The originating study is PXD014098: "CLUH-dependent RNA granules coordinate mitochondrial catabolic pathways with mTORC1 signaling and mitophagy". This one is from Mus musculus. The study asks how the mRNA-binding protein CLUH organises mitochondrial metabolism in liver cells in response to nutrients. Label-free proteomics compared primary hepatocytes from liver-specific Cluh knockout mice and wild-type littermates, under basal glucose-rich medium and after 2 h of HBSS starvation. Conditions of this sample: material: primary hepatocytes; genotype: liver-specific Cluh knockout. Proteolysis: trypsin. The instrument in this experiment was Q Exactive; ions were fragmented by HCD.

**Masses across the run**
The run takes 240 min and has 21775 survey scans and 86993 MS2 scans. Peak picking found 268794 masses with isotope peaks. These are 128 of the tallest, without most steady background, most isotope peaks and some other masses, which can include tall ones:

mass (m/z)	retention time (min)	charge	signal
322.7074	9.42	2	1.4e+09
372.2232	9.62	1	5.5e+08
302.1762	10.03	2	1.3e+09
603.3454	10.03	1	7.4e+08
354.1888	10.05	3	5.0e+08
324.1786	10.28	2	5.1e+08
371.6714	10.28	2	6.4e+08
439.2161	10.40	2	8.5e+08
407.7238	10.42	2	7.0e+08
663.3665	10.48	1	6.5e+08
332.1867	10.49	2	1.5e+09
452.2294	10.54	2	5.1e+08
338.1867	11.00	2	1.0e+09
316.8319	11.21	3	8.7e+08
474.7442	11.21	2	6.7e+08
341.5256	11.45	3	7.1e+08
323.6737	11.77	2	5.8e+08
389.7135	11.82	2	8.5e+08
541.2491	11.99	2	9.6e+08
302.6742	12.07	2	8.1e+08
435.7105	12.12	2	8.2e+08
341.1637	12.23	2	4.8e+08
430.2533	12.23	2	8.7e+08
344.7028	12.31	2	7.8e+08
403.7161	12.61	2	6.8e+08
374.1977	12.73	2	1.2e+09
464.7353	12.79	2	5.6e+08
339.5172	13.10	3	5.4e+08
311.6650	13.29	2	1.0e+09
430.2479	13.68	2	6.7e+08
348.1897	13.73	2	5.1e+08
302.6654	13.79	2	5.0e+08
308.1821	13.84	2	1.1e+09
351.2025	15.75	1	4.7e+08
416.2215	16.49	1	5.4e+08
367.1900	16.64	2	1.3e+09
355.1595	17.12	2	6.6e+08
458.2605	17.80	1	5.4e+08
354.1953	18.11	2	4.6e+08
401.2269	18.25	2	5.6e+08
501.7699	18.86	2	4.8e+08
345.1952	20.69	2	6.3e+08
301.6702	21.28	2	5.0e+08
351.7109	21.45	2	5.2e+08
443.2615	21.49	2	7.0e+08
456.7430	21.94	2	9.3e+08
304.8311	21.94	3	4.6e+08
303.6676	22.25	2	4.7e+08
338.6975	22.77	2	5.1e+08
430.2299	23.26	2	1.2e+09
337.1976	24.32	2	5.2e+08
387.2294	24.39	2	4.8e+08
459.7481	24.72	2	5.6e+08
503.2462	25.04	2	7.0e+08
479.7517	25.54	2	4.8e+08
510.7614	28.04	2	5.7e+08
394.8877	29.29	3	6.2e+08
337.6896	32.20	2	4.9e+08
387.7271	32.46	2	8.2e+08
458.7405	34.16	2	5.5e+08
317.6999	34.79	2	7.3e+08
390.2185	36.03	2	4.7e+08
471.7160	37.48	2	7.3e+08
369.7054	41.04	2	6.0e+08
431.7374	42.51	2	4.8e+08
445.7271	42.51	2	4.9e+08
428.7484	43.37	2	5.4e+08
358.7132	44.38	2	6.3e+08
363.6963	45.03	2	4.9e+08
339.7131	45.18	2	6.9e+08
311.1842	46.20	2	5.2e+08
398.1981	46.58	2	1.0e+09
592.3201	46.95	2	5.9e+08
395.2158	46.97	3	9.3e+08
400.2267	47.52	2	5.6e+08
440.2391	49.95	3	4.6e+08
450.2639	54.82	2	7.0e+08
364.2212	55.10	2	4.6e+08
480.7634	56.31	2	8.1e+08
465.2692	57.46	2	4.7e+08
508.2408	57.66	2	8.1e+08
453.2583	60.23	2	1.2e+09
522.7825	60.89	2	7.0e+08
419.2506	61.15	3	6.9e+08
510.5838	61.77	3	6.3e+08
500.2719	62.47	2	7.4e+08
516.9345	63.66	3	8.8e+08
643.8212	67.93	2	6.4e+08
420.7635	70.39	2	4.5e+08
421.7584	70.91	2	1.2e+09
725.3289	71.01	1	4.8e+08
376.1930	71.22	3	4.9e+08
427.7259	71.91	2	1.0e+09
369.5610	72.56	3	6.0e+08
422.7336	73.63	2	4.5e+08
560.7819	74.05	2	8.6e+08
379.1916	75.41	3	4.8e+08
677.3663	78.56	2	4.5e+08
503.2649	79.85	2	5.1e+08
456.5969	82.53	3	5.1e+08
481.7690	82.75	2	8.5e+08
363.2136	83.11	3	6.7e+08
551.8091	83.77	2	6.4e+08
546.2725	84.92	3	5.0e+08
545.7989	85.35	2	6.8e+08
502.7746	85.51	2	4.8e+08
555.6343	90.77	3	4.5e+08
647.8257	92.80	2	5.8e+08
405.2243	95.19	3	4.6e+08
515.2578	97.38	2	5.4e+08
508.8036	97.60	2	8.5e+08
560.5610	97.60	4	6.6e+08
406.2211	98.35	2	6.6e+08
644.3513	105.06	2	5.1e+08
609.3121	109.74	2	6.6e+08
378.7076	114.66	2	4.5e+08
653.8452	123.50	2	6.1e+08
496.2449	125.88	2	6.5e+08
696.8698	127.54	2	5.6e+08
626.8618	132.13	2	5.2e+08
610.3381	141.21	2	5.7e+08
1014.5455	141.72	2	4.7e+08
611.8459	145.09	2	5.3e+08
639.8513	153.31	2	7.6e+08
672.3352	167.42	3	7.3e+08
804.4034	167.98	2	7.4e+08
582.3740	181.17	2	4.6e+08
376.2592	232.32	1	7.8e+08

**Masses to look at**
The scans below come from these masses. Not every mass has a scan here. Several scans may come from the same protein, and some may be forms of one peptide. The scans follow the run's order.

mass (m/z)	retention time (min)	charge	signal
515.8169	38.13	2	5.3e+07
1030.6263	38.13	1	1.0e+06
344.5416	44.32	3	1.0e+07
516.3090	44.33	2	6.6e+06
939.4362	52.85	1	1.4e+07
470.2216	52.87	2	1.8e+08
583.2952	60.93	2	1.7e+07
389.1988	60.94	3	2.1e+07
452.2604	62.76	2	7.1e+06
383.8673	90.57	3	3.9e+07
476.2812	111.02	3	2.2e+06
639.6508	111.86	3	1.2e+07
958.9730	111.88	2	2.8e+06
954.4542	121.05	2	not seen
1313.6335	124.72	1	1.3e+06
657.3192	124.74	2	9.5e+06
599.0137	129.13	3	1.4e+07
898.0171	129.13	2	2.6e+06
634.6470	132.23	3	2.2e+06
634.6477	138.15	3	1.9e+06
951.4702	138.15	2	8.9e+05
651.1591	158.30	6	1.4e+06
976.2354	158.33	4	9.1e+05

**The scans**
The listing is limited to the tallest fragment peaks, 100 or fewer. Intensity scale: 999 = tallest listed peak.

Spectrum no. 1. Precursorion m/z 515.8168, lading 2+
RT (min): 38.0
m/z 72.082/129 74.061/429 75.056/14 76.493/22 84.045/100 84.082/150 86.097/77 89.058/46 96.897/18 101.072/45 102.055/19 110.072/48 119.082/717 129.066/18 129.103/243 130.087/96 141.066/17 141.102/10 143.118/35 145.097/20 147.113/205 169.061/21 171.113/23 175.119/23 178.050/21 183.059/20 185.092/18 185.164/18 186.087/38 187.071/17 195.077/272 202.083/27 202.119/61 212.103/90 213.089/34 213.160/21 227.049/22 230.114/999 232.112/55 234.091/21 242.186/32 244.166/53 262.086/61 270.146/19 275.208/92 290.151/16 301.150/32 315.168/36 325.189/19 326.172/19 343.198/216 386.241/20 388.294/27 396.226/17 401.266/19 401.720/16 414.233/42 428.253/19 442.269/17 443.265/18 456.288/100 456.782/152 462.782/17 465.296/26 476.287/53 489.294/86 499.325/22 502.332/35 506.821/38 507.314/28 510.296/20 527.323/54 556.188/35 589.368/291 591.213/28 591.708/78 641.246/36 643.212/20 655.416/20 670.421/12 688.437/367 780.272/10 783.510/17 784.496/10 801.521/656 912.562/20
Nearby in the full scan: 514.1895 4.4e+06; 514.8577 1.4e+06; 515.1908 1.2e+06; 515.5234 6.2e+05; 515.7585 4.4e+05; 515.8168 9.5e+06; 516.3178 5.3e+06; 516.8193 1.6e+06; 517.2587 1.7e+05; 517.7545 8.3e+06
Annotated peaks:
imm V	72.082
a1	74.061
imm Q-NH3	84.045
imm K-NH3	84.082
imm L/I	86.097
imm Q	101.072
y1-H2O	129.103
y1-NH3	130.087
y1	147.113
internal LV-CO	185.164
internal SN	202.083
a2	202.119
b2-H2O	212.103
b2-NH3	213.089
internal LV	213.160
b2	230.114
internal LK	242.186
y2	275.208
internal VSN	301.150
internal SNL	315.168
b3-H2O	325.189
b3-NH3	326.172
b3	343.198
y3	388.294
y7^2	401.266
internal LVSN	414.233
internal QLVS	428.253
b4	442.269
internal SNLK	443.265
y8-H2O^2	456.288
y8-NH3^2	456.782
y8^2	465.296
y4	502.332
y5	589.368
y6-H2O	670.421
y6	688.437
y7-H2O	783.510
y7-NH3	784.496
y7	801.521
Proposed sequence: TQLVSNLKK
ID confidence: near certain, 99%
Protein: Aspartate aminotransferase, mitochondrial (Got2, P05202)

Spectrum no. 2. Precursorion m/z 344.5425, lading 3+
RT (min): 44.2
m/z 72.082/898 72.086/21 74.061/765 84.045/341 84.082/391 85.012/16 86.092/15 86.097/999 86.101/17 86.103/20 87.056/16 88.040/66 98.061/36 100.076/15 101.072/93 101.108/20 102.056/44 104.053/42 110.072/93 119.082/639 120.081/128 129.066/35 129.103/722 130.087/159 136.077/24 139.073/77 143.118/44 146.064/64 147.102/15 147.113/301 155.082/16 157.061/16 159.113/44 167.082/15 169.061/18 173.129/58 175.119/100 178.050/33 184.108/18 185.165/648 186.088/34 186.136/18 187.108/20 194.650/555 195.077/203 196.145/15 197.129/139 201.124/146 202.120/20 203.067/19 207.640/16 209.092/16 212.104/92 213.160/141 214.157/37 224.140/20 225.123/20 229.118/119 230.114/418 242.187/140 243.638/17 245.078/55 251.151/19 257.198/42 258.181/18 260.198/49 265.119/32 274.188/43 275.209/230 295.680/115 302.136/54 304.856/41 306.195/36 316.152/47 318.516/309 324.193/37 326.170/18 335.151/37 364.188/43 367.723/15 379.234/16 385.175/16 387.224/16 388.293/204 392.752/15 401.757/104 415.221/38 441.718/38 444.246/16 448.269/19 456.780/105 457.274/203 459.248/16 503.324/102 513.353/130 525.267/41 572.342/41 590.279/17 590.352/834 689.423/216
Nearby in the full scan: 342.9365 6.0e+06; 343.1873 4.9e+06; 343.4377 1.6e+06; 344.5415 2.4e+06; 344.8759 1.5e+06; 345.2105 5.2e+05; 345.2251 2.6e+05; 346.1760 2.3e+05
Relative to scan 1, the neutral mass is about 0.99 Da heavier. Shared peaks include that scan's b2, y1, y2 and y3. Moved by the same mass, divided by the ion's charge: scan 1's y4 to 503.324, y5 to 590.352, y6 to 689.423, y7^2 to 401.757.
Annotated peaks:
imm V	72.082
y1^2	74.061
imm Q-NH3	84.045
imm K-NH3	84.082
imm L/I	86.097
imm Q	101.072
imm K	101.108
y1-H2O	129.103
y1-NH3	130.087
y1	147.113
internal VS-CO	159.113
internal LV-CO	185.165
y3-NH3^2	186.136
internal VS	187.108
y3^2	194.650
internal N[+0.9840]L-CO	201.124
a2	202.120
internal SN[+0.9840]	203.067
b2-H2O	212.104
internal LV	213.160
internal N[+0.9840]L	229.118
b2	230.114
internal LK	242.187
y2-H2O	257.198
y2-NH3	258.181
y2	275.209
y5^2	295.680
internal VSN[+0.9840]	302.136
internal SN[+0.9840]L	316.152
b3-NH3	326.170
y3	388.293
y7-H2O^2	392.752
y7^2	401.757
internal LVSN[+0.9840]	415.221
internal SN[+0.9840]LK	444.246
y8-H2O^2	456.780
y8-NH3^2	457.274
y4	503.324
y5-H2O	572.342
y5	590.352
y6	689.423
Proposed sequence: TQLVSN[+0.9840]LKK
ID confidence: near certain, 99%
Protein: Aspartate aminotransferase, mitochondrial (Got2, P05202)

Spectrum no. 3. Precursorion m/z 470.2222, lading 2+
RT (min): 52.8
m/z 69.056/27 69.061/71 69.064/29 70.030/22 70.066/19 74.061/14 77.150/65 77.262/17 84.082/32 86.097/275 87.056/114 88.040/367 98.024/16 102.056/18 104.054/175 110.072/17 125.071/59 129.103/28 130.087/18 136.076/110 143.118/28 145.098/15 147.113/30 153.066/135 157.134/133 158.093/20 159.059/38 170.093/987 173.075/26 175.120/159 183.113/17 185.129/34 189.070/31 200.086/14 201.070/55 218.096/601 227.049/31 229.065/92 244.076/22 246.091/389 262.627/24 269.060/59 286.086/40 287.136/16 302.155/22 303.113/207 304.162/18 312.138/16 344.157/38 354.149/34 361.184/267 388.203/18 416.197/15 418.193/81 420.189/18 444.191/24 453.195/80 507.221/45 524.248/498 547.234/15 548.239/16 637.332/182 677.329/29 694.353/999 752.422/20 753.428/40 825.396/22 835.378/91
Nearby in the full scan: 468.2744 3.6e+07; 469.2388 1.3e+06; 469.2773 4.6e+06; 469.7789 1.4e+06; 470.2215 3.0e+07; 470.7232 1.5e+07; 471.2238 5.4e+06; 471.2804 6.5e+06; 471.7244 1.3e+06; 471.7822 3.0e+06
Annotated peaks:
imm L/I	86.097
a1	87.056
imm E	102.056
imm M	104.054
imm Y	136.076
y1-NH3	158.093
y1	175.120
internal MG	189.070
a2	218.096
b2-NH3	229.065
b2	246.091
y4^2	262.627
b3-NH3	286.086
y2-NH3	287.136
internal MGL	302.155
b3	303.113
y2	304.162
y3-NH3	344.157
y3	361.184
a4	388.203
b4	416.197
y4-NH3	507.221
y4	524.248
y5	637.332
y6-NH3	677.329
y6	694.353
y7	825.396
Proposed sequence: NMGLYGER
ID confidence: near certain, 99%
Protein: Aspartate aminotransferase, mitochondrial (Got2, P05202)

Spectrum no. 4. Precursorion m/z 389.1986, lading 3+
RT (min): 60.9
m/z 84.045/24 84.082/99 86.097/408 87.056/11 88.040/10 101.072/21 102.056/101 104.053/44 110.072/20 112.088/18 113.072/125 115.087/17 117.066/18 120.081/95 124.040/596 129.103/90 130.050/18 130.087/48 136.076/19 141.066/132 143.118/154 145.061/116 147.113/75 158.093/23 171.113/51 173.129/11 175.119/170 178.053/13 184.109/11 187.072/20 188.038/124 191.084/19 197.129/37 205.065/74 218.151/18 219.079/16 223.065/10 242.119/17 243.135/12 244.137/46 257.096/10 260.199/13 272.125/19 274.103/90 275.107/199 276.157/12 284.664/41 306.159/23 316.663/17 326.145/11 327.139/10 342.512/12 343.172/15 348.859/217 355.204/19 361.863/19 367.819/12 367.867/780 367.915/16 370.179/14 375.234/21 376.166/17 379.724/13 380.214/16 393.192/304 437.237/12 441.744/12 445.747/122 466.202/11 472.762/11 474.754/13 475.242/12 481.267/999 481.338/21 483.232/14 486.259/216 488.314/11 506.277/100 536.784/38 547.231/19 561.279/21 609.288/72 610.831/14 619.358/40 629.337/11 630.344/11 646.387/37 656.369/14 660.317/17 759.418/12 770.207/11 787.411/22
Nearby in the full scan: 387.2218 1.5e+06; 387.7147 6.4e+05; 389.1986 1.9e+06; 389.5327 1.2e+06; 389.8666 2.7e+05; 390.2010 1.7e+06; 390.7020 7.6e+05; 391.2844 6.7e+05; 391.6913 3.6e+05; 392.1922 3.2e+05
Annotated peaks:
imm L/I	86.097
imm D	88.040
imm M	104.053
imm R-NH3	112.088
b2-CH4SO	141.066
y1-NH3	158.093
y1	175.119
b2	205.065
y2	306.159
internal ADR	343.172
precursor-CH4SO^3	367.867
y3-NH3	376.166
y6-NH3^2	379.724
y3	393.192
y7-NH3^2	437.237
y7^2	445.747
y8^2	481.267
b5-CH4SO	483.232
y4	506.277
b5	547.231
y5	619.358
b6	660.317
Proposed sequence: GM[+15.9949]ADRIISMR
ID confidence: near certain, 99%
Protein: Aspartate aminotransferase, mitochondrial (Got2, P05202)

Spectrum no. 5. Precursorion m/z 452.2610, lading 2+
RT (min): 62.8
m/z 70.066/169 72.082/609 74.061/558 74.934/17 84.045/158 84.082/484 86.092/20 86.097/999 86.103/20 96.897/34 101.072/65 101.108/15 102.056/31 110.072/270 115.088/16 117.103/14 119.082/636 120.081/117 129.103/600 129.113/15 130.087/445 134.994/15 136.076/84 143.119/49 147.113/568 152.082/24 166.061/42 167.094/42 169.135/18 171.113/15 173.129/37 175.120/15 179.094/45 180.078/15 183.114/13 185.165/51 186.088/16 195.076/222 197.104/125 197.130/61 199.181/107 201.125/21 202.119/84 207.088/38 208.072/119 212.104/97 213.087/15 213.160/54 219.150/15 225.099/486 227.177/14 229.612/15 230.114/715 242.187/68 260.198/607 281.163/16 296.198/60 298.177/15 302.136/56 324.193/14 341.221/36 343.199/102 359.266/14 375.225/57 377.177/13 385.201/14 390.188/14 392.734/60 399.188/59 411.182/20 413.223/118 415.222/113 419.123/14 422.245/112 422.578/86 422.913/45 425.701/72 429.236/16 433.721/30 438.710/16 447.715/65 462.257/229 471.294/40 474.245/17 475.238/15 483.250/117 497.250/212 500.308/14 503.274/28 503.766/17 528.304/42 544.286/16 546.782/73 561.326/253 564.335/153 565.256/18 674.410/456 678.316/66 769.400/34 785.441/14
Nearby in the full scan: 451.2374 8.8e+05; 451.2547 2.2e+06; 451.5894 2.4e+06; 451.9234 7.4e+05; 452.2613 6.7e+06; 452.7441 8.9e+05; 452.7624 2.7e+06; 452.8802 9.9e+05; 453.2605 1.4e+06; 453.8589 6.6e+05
Compared with scan 2, the neutral mass is about 128.10 Da lighter. Shared peaks include that scan's b2 and y1. Shifted by that mass: that scan's y3 to 260.198 (y2 here), y4 to 375.225 (y3 here), y5 to 462.257 (y4 here), y6 to 561.326 (y5 here).
Annotated peaks:
imm V	72.082
a1	74.061
imm Q-NH3	84.045
imm K-NH3	84.082
imm L/I	86.097
imm Q	101.072
imm K	101.108
y1-H2O	129.103
y1-NH3	130.087
y1	147.113
internal LV-CO	185.165
a2	202.119
b2-H2O	212.104
b2-NH3	213.087
internal LV	213.160
b2	230.114
y2-H2O	242.187
y2	260.198
y5^2	281.163
internal VSN[+0.9840]	302.136
internal QLV	341.221
b3	343.199
y3	375.225
y7-H2O^2	392.734
internal LVSN[+0.9840]	415.222
y4	462.257
y5	561.326
y6	674.410
y7-NH3	785.441
Proposed sequence: TQLVSN[+0.9840]LK
ID confidence: near certain, 99%
Protein: Aspartate aminotransferase, mitochondrial (Got2, P05202)

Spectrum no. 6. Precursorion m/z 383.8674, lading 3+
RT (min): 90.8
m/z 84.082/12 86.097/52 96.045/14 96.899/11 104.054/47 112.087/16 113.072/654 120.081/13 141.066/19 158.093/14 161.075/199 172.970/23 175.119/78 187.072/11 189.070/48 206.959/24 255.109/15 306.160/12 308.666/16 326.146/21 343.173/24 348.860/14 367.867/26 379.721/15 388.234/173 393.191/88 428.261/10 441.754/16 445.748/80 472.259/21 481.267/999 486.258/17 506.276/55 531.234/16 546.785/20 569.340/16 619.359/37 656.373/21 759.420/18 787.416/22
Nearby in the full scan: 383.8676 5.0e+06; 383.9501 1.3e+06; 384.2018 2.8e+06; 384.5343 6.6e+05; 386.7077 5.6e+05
Against scan 4, this peptide measures about 15.99 Da lighter. The peaks in common include that scan's y1, y2, y3, y4, y5, y7^2 and y8^2. Moved by the same mass: scan 4's b2 to 189.070, b5 to 531.234.
Annotated peaks:
imm L/I	86.097
imm M	104.054
imm R-NH3	112.087
y1-NH3	158.093
a2	161.075
y1	175.119
internal AD	187.072
b2	189.070
y2	306.160
internal ADR	343.173
y6-NH3^2	379.721
y6^2	388.234
y3	393.191
y7^2	445.748
y8-H2O^2	472.259
y8^2	481.267
y4	506.276
b5	531.234
y9^2	546.785
y5	619.359
Proposed sequence: GMADRIISMR
ID confidence: near certain, 99%
Protein: Aspartate aminotransferase, mitochondrial (Got2, P05202)

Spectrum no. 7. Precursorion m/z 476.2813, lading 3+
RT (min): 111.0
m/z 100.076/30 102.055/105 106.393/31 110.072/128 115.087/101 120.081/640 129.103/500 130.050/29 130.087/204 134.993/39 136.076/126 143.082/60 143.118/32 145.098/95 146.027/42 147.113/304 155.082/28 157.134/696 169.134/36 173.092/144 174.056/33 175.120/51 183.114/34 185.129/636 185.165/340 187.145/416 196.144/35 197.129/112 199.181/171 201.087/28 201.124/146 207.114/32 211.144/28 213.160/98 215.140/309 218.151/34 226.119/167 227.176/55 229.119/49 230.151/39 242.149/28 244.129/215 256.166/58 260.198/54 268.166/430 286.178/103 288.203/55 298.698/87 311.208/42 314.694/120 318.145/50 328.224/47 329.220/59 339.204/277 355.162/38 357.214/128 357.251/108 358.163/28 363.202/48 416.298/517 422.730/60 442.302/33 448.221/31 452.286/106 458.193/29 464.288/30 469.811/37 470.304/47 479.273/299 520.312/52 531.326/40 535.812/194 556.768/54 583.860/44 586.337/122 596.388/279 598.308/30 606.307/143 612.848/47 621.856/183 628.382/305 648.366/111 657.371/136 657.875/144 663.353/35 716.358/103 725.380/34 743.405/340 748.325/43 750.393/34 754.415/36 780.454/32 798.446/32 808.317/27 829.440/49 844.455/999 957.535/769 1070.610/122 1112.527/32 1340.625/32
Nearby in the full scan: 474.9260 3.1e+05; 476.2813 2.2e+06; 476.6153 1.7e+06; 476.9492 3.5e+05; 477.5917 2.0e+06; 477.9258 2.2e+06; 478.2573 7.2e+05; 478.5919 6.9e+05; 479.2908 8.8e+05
Annotated peaks:
internal AA-CO	115.087
y1-H2O	129.103
y1-NH3	130.087
internal AA	143.082
internal AT-CO	145.098
y1	147.113
internal AT-H2O	155.082
a2	157.134
internal AT	173.092
b2	185.129
internal TI-CO	187.145
internal TI-H2O	197.129
internal IL-CO	199.181
internal DL-CO	201.124
internal TI	215.140
internal AAT-H2O	226.119
internal IL	227.176
internal DL	229.119
internal AAT	244.129
b3	256.166
internal ATI-H2O	268.166
internal ATI	286.178
y5^2	314.694
internal TIL	328.224
a4	329.220
b4-H2O	339.204
b4	357.214
y6-H2O^2	363.202
y3	416.298
y7^2	422.730
a5	442.302
b5-H2O	452.286
b5	470.304
y8^2	479.273
y4	531.326
y9^2	535.812
y10^2	586.337
y11-H2O^2	612.848
y11^2	621.856
y5	628.382
y12-H2O^2	648.366
y12^2	657.371
y12^2+i	657.875
y6	743.405
y7	844.455
y8	957.535
y9	1070.610
Proposed sequence: IAATILTS[+27.9949]PDLRK
ID confidence: very likely, 90%
Protein: Aspartate aminotransferase, mitochondrial (Got2, P05202)

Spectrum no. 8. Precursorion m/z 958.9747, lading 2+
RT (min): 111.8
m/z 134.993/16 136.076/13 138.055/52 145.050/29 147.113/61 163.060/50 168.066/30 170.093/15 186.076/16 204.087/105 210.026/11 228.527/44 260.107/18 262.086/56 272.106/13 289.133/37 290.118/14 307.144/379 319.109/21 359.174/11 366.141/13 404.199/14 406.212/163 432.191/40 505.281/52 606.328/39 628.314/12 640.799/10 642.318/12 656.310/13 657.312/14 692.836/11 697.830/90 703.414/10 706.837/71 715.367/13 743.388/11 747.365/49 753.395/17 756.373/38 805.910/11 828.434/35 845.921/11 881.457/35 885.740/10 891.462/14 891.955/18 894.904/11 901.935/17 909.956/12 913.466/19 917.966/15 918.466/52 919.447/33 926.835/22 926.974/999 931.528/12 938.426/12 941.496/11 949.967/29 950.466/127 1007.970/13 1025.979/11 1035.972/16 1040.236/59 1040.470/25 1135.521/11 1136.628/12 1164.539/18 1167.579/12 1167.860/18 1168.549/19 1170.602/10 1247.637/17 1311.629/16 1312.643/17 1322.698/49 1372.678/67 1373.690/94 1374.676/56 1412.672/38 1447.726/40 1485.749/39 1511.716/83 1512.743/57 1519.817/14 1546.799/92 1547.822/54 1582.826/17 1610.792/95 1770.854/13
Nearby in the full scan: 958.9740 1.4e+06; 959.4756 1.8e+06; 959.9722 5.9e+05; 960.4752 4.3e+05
Annotated peaks:
imm Y	136.076
y1	147.113
internal VC[+57.0215]	260.107
b2	262.086
y2-H2O	289.133
y2-NH3	290.118
y2	307.144
b3	319.109
internal VVC[+57.0215]	359.174
a4	404.199
y3	406.212
b4	432.191
y4	505.281
y5	606.328
b12^2	656.310
b13-H2O^2	697.830
b13^2	706.837
y13^2	743.388
b14-H2O^2	747.365
y6	753.395
b14^2	756.373
b15^2	805.910
y15^2	828.434
y8	881.457
y16^2	901.935
precursor-CH4SO^2	926.974
precursor-H2O^2	949.967
precursor-NH3^2	950.466
y10	1136.628
b11	1164.539
y11-H2O	1247.637
b12	1311.629
b12+i	1312.643
y12	1322.698
b13	1412.672
b14-CH4SO	1447.726
y13	1485.749
b14	1511.716
b15-CH4SO	1546.799
b15	1610.792
b16	1770.854
Proposed sequence: NM[+15.9949]GLYGERVGAFTVVC[+57.0215]K
ID confidence: near certain, 99%
Protein: Aspartate aminotransferase, mitochondrial (Got2, P05202)

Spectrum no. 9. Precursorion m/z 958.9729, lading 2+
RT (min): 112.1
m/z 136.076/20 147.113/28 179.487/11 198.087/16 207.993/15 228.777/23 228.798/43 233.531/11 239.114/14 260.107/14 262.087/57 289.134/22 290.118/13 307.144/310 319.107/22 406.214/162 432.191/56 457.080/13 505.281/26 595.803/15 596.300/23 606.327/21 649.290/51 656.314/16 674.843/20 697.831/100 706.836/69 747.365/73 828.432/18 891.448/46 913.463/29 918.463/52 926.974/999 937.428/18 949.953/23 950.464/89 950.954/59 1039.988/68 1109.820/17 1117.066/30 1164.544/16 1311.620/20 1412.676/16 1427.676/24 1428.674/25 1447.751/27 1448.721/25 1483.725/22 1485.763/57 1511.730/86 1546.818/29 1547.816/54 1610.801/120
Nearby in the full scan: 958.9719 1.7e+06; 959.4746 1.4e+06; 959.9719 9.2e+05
The same precursor as scan 8 and at about the same time. Shared peaks include that scan's b15, y1, y2, y3, y4, y5, y13 and y15^2.
Annotated peaks:
imm Y	136.076
y1	147.113
b2-CH4SO	198.087
internal VC[+57.0215]	260.107
b2	262.087
y2-H2O	289.134
y2-NH3	290.118
y2	307.144
b3	319.107
y3	406.214
b4	432.191
y4	505.281
y5	606.327
b12^2	656.314
b13-H2O^2	697.831
b13^2	706.836
b14-H2O^2	747.365
y15^2	828.432
precursor-CH4SO^2	926.974
b8	937.428
precursor-NH3^2	950.464
b11	1164.544
b12	1311.620
b13	1412.676
y13	1485.763
b14	1511.730
b15	1610.801
Proposed sequence: NM[+15.9949]GLYGERVGAFTVVC[+57.0215]K
ID confidence: near certain, 99%
Protein: Aspartate aminotransferase, mitochondrial (Got2, P05202)

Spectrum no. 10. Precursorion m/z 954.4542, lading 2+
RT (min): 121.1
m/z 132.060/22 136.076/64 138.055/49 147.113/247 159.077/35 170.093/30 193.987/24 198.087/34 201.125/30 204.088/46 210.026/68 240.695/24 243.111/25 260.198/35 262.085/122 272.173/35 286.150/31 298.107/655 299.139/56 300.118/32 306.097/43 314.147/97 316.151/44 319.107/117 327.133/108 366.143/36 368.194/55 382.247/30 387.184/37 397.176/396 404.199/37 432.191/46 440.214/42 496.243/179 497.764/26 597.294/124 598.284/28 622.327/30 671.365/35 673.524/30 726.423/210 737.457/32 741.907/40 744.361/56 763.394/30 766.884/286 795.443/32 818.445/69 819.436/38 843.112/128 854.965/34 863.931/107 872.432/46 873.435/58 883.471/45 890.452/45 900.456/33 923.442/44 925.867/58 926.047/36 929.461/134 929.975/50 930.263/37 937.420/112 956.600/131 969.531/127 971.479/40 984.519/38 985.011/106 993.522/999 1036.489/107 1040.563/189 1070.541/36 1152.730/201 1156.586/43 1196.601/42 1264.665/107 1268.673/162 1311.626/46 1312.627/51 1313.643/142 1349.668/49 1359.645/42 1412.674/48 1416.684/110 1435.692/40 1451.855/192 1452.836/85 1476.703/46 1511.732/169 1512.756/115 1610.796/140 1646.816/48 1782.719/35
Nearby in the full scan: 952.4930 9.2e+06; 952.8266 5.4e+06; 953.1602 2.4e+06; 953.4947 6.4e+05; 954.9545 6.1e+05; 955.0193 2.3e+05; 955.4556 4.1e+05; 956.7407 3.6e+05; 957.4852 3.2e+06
Against scan 9, the neutral mass is about 9.04 Da lighter. The peaks in common include scan 9's b3, b4, b8, b12, b13, b14, b15 and y1. Shifted by that mass: scan 9's y2 to 298.107, y3 to 397.176, y4 to 496.243, y5 to 597.294, y13 to 1476.703.
Annotated peaks:
imm Y	136.076
y1	147.113
b2-CH4SO	198.087
b2	262.085
y2	298.107
b3	319.107
b4-CH4SO	368.194
y3	397.176
a4	404.199
b4	432.191
y4	496.243
y5	597.294
y6	744.361
y8	872.432
b8	937.420
y9	971.479
b9	1036.489
b12	1311.626
b12+i	1312.627
y12	1313.643
b13	1412.674
y13	1476.703
b14	1511.732
b15	1610.796
y15	1646.816
Proposed sequence: NM[+15.9949]GLYGERVGAFTVVC[+47.9847]K
ID confidence: very likely, 90%
Protein: Aspartate aminotransferase, mitochondrial (Got2, P05202)

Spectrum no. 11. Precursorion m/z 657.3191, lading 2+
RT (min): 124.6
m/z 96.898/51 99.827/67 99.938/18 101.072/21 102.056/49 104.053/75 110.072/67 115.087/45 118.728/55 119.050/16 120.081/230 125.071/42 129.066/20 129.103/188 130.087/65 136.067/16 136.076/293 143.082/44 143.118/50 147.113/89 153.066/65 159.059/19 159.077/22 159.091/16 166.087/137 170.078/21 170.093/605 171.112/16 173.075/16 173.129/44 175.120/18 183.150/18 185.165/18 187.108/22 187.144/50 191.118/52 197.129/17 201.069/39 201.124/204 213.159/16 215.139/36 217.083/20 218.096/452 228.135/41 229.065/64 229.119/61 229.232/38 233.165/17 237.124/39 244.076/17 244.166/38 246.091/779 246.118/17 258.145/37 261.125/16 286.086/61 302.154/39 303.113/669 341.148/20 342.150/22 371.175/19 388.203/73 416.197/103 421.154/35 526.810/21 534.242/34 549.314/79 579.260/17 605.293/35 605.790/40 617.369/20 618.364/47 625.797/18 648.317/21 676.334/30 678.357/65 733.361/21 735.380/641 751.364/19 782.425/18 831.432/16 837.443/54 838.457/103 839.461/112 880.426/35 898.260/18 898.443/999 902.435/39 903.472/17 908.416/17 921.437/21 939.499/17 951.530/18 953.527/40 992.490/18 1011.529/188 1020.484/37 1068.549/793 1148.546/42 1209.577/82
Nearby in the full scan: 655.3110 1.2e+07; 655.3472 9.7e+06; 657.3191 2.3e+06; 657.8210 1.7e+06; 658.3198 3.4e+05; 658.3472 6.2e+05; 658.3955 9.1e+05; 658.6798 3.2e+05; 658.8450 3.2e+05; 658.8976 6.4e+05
Compared with scan 3, the neutral mass is about 374.19 Da heavier. The peaks in common include that scan's b2, b3 and b4. Moved by the same mass: that scan's y1 to 549.314 (y5 here), y2 to 678.357 (y6 here), y3 to 735.380 (y7 here), y4 to 898.443 (y8 here), y5 to 1011.529 (y9 here).
Annotated peaks:
internal GA-CO	101.072
imm E	102.056
imm M	104.053
imm F	120.081
internal GA	129.066
imm Y	136.076
internal GL-CO	143.118
y1	166.087
internal GL	171.112
a2	218.096
internal VGA	228.135
b2-NH3	229.065
y2	237.124
b2	246.091
b3-NH3	286.086
internal MGL	302.154
b3	303.113
a4	388.203
b4	416.197
y5	549.314
b5	579.260
precursor-H2O^2	648.317
y6	678.357
y7	735.380
y8-H2O	880.426
y8	898.443
y9	1011.529
y10	1068.549
b11	1148.546
Proposed sequence: NMGLYGERVGAF
ID confidence: near certain, 99%
Protein: Aspartate aminotransferase, mitochondrial (Got2, P05202)

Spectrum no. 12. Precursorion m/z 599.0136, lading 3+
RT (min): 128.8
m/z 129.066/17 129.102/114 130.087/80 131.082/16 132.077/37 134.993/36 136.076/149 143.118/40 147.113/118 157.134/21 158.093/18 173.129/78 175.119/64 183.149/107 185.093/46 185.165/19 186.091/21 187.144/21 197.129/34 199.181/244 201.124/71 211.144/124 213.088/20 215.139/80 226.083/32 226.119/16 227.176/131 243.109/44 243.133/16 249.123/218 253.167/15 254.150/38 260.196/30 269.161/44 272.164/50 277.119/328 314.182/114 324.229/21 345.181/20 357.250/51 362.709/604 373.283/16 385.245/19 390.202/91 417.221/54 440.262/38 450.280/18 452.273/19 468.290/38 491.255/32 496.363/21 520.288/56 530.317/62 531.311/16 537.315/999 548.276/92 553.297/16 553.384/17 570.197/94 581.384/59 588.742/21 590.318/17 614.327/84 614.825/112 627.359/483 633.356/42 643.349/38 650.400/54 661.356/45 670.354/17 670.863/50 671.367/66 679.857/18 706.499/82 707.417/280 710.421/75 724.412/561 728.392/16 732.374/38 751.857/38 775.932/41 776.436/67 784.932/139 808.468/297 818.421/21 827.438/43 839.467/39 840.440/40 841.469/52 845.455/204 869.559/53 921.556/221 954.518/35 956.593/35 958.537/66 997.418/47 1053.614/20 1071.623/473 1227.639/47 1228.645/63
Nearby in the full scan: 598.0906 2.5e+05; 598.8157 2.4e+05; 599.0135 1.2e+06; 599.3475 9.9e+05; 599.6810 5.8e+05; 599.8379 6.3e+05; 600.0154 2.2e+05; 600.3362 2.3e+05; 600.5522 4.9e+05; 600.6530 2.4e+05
Annotated peaks:
imm Y	136.076
y1-NH3	158.093
y1	175.119
a2	199.181
b2	227.176
internal NGA	243.109
y6^2	314.182
y7^2	362.709
y4	417.221
b4	496.363
y6	627.359
b6	706.499
y7	724.412
y13^2	728.392
y14-H2O^2	775.932
y14-H2O^2+i	776.436
y14^2	784.932
y15^2	841.469
b7	869.559
b8	956.593
b9-H2O	1053.614
b9	1071.623
Proposed sequence: ILIRPLYSN[+0.9840]PPLNGAR
ID confidence: near certain, 99%
Protein: Aspartate aminotransferase, mitochondrial (Got2, P05202)

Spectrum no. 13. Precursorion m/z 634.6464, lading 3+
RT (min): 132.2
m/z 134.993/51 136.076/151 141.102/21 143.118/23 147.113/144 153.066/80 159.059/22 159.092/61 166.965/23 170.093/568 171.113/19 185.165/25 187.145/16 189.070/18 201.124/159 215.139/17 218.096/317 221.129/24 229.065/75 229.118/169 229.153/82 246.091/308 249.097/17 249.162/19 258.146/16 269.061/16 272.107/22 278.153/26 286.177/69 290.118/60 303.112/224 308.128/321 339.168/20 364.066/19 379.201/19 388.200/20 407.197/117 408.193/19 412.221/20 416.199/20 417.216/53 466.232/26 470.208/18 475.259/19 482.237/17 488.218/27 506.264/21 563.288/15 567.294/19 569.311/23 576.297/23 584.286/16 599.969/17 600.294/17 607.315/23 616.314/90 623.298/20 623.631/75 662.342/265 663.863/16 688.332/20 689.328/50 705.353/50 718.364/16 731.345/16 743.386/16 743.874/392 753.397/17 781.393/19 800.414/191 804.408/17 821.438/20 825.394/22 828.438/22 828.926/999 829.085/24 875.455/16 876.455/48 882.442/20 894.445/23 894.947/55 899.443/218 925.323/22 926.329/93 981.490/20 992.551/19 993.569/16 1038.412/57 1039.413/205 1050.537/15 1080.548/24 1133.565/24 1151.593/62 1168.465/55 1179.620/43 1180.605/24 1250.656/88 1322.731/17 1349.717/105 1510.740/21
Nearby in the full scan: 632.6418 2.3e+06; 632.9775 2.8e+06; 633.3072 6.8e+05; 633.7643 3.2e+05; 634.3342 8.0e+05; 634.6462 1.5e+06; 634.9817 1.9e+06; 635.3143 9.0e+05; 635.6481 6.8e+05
Annotated peaks: no assignments
Proposed sequence: unknown

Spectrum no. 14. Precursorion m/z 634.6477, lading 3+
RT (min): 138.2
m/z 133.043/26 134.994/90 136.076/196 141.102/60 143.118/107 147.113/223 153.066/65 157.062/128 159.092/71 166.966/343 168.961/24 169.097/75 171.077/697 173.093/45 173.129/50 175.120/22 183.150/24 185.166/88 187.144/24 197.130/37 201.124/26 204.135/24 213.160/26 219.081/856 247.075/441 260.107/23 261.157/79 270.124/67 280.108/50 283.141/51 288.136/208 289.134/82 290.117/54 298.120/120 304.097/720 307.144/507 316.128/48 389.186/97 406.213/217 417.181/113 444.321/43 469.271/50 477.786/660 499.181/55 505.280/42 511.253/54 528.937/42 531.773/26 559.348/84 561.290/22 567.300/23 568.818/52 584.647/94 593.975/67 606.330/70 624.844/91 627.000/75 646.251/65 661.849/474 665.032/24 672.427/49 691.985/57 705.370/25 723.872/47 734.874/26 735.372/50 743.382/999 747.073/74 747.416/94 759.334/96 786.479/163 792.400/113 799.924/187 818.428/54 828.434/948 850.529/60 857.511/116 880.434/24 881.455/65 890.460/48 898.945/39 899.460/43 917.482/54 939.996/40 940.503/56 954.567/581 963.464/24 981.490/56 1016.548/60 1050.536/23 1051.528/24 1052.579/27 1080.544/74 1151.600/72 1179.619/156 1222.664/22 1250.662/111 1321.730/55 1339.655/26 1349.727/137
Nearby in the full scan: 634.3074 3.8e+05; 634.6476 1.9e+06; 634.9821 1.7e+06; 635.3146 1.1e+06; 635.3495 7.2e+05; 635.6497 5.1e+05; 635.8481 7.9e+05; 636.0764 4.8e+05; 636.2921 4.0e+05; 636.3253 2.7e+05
Against scan 9, the neutral mass is about 15.01 Da lighter. Recurring here: that scan's y1, y2, y3, y4, y5 and y15^2. Shifted by that mass: scan 9's b2 to 247.075, b3 to 304.097, b4 to 417.181.
Annotated peaks:
imm C(cam)	133.043
imm Y	136.076
y1	147.113
internal TV-CO	173.129
internal TV	201.124
a2	219.081
b2	247.075
internal VC[+57.0215]	260.107
y2-H2O	289.134
y2-NH3	290.117
b3	304.097
y2	307.144
y3-NH3	389.186
y3	406.213
b4	417.181
y4	505.280
y10^2	568.818
y5	606.330
y12^2	661.849
y13-NH3^2	734.874
y13^2	743.382
y14^2	799.924
y15^2	828.434
y8	881.455
Proposed sequence: N[+0.9840]MGLYGERVGAFTVVC[+57.0215]K
ID confidence: near certain, 98%
Protein: Aspartate aminotransferase, mitochondrial (Got2, P05202)

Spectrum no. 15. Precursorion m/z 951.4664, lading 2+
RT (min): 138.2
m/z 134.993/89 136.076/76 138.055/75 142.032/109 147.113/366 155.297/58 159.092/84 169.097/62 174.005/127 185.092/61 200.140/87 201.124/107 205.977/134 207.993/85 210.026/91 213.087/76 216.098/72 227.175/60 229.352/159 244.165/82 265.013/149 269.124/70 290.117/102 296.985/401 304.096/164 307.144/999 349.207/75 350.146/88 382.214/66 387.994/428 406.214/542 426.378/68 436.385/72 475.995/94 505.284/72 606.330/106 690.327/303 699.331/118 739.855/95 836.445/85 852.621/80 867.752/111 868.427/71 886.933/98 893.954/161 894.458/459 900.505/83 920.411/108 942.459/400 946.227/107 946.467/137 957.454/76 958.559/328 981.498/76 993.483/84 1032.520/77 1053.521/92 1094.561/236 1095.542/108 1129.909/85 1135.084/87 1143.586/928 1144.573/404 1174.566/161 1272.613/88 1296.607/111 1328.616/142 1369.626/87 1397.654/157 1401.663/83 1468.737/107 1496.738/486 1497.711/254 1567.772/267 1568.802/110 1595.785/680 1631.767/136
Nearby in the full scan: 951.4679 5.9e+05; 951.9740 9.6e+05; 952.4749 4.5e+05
The same neutral mass as scan 14, at another charge and at about the same time. The peaks in common include scan 14's b3, y1, y2, y3, y4 and y5.
Annotated peaks:
imm Y	136.076
y1	147.113
y2-NH3	290.117
b3	304.096
y2	307.144
y3	406.214
y4	505.284
y5	606.330
b13-H2O^2	690.327
b13^2	699.331
b14-H2O^2	739.855
y16^2	893.954
precursor-H2O^2	942.459
b12	1296.607
b13	1397.654
y13-NH3	1468.737
b14	1496.738
b15	1595.785
Proposed sequence: N[+0.9840]MGLYGERVGAFTVVC[+57.0215]K
ID confidence: very likely, 85%
Protein: Aspartate aminotransferase, mitochondrial (Got2, P05202)

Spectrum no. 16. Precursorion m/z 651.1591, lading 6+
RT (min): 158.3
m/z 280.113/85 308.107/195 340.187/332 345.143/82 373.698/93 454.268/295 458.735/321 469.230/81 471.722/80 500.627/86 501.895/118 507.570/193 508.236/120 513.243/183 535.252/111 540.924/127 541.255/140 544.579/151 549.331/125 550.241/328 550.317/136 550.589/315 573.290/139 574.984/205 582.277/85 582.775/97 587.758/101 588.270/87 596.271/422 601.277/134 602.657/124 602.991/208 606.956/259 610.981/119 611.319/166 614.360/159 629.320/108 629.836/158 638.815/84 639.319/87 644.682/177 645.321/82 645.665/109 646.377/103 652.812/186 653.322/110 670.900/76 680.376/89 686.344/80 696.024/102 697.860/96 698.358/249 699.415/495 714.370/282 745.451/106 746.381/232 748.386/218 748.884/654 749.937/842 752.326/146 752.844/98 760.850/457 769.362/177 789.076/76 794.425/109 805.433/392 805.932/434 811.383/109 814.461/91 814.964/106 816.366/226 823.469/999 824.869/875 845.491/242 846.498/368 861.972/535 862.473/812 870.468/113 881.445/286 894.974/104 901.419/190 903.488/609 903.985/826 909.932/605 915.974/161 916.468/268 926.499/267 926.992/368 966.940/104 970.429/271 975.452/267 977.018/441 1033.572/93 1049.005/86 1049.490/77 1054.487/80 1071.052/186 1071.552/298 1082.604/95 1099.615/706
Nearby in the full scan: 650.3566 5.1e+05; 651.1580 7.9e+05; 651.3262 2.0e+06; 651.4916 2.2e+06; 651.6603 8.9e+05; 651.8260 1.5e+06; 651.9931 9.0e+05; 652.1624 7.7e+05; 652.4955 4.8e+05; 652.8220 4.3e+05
Annotated peaks:
internal FC[+57.0215]-CO	280.113
internal FC[+57.0215]	308.107
internal TDQ	345.143
b12^3	469.230
b13^3	507.570
y9^2	550.317
b10-NH3^2	587.758
b10^2	596.271
y15^3	602.657
y15^3+i	602.991
b16^3	606.956
y10^2	614.360
b11^2	652.812
y11^2	670.900
y12^2	699.415
y18^3	714.370
y6	745.451
y13^2	749.937
b13^2	760.850
y14-H2O^2	814.461
y14-NH3^2	814.964
b14-NH3^2	816.366
y14^2	823.469
b14^2	824.869
y15-NH3^2	894.974
b16-NH3^2	901.419
y15^2	903.488
y15^2+i	903.985
b16^2	909.932
b17-NH3^2	966.940
b17^2	975.452
y16^2	977.018
y18^2	1071.052
y18^2+i	1071.552
y9	1099.615
Proposed sequence: KEGSSHNWQHITDQIGMFC[+57.0215]FTGLKPEQVERLTK
ID confidence: near certain, 99%
Protein: Aspartate aminotransferase, mitochondrial (Got2, P05202)

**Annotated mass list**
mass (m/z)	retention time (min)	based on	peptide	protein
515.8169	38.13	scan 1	TQLVSNLKK	Got2
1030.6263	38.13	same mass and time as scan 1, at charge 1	TQLVSNLKK	Got2
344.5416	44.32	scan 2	TQLVSN[+0.9840]LKK	Got2
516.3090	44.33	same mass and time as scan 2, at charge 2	TQLVSN[+0.9840]LKK	Got2
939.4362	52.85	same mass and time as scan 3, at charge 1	NMGLYGER	Got2
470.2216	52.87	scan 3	NMGLYGER	Got2
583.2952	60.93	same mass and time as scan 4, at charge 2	GM[+15.9949]ADRIISMR	Got2
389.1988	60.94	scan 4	GM[+15.9949]ADRIISMR	Got2
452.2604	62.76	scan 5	TQLVSN[+0.9840]LK	Got2
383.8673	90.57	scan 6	GMADRIISMR	Got2
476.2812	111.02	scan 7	IAATILTS[+27.9949]PDLRK	Got2
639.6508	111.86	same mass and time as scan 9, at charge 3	NM[+15.9949]GLYGERVGAFTVVC[+57.0215]K	Got2
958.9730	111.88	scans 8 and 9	NM[+15.9949]GLYGERVGAFTVVC[+57.0215]K	Got2
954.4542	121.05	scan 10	NM[+15.9949]GLYGERVGAFTVVC[+47.9847]K	Got2
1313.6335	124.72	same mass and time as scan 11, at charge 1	NMGLYGERVGAF	Got2
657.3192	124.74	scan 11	NMGLYGERVGAF	Got2
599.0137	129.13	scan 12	ILIRPLYSN[+0.9840]PPLNGAR	Got2
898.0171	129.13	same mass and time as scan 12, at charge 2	ILIRPLYSN[+0.9840]PPLNGAR	Got2
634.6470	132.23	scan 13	unknown	-
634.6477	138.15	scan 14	N[+0.9840]MGLYGERVGAFTVVC[+57.0215]K	Got2
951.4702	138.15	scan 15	N[+0.9840]MGLYGERVGAFTVVC[+57.0215]K	Got2
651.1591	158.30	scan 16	KEGSSHNWQHITDQIGMFC[+57.0215]FTGLKPEQVERLTK	Got2
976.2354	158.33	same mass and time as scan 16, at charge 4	KEGSSHNWQHITDQIGMFC[+57.0215]FTGLKPEQVERLTK	Got2

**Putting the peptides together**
- Scans 1, 2, 3, 4, 5, 6, 7, 8, 9, 10, 11, 12, 14, 15 and 16: 9 peptides of Aspartate aminotransferase, mitochondrial (Got2, P05202). These scans cover residues 280-296, 310-338 and 346-396 of its 430 residues.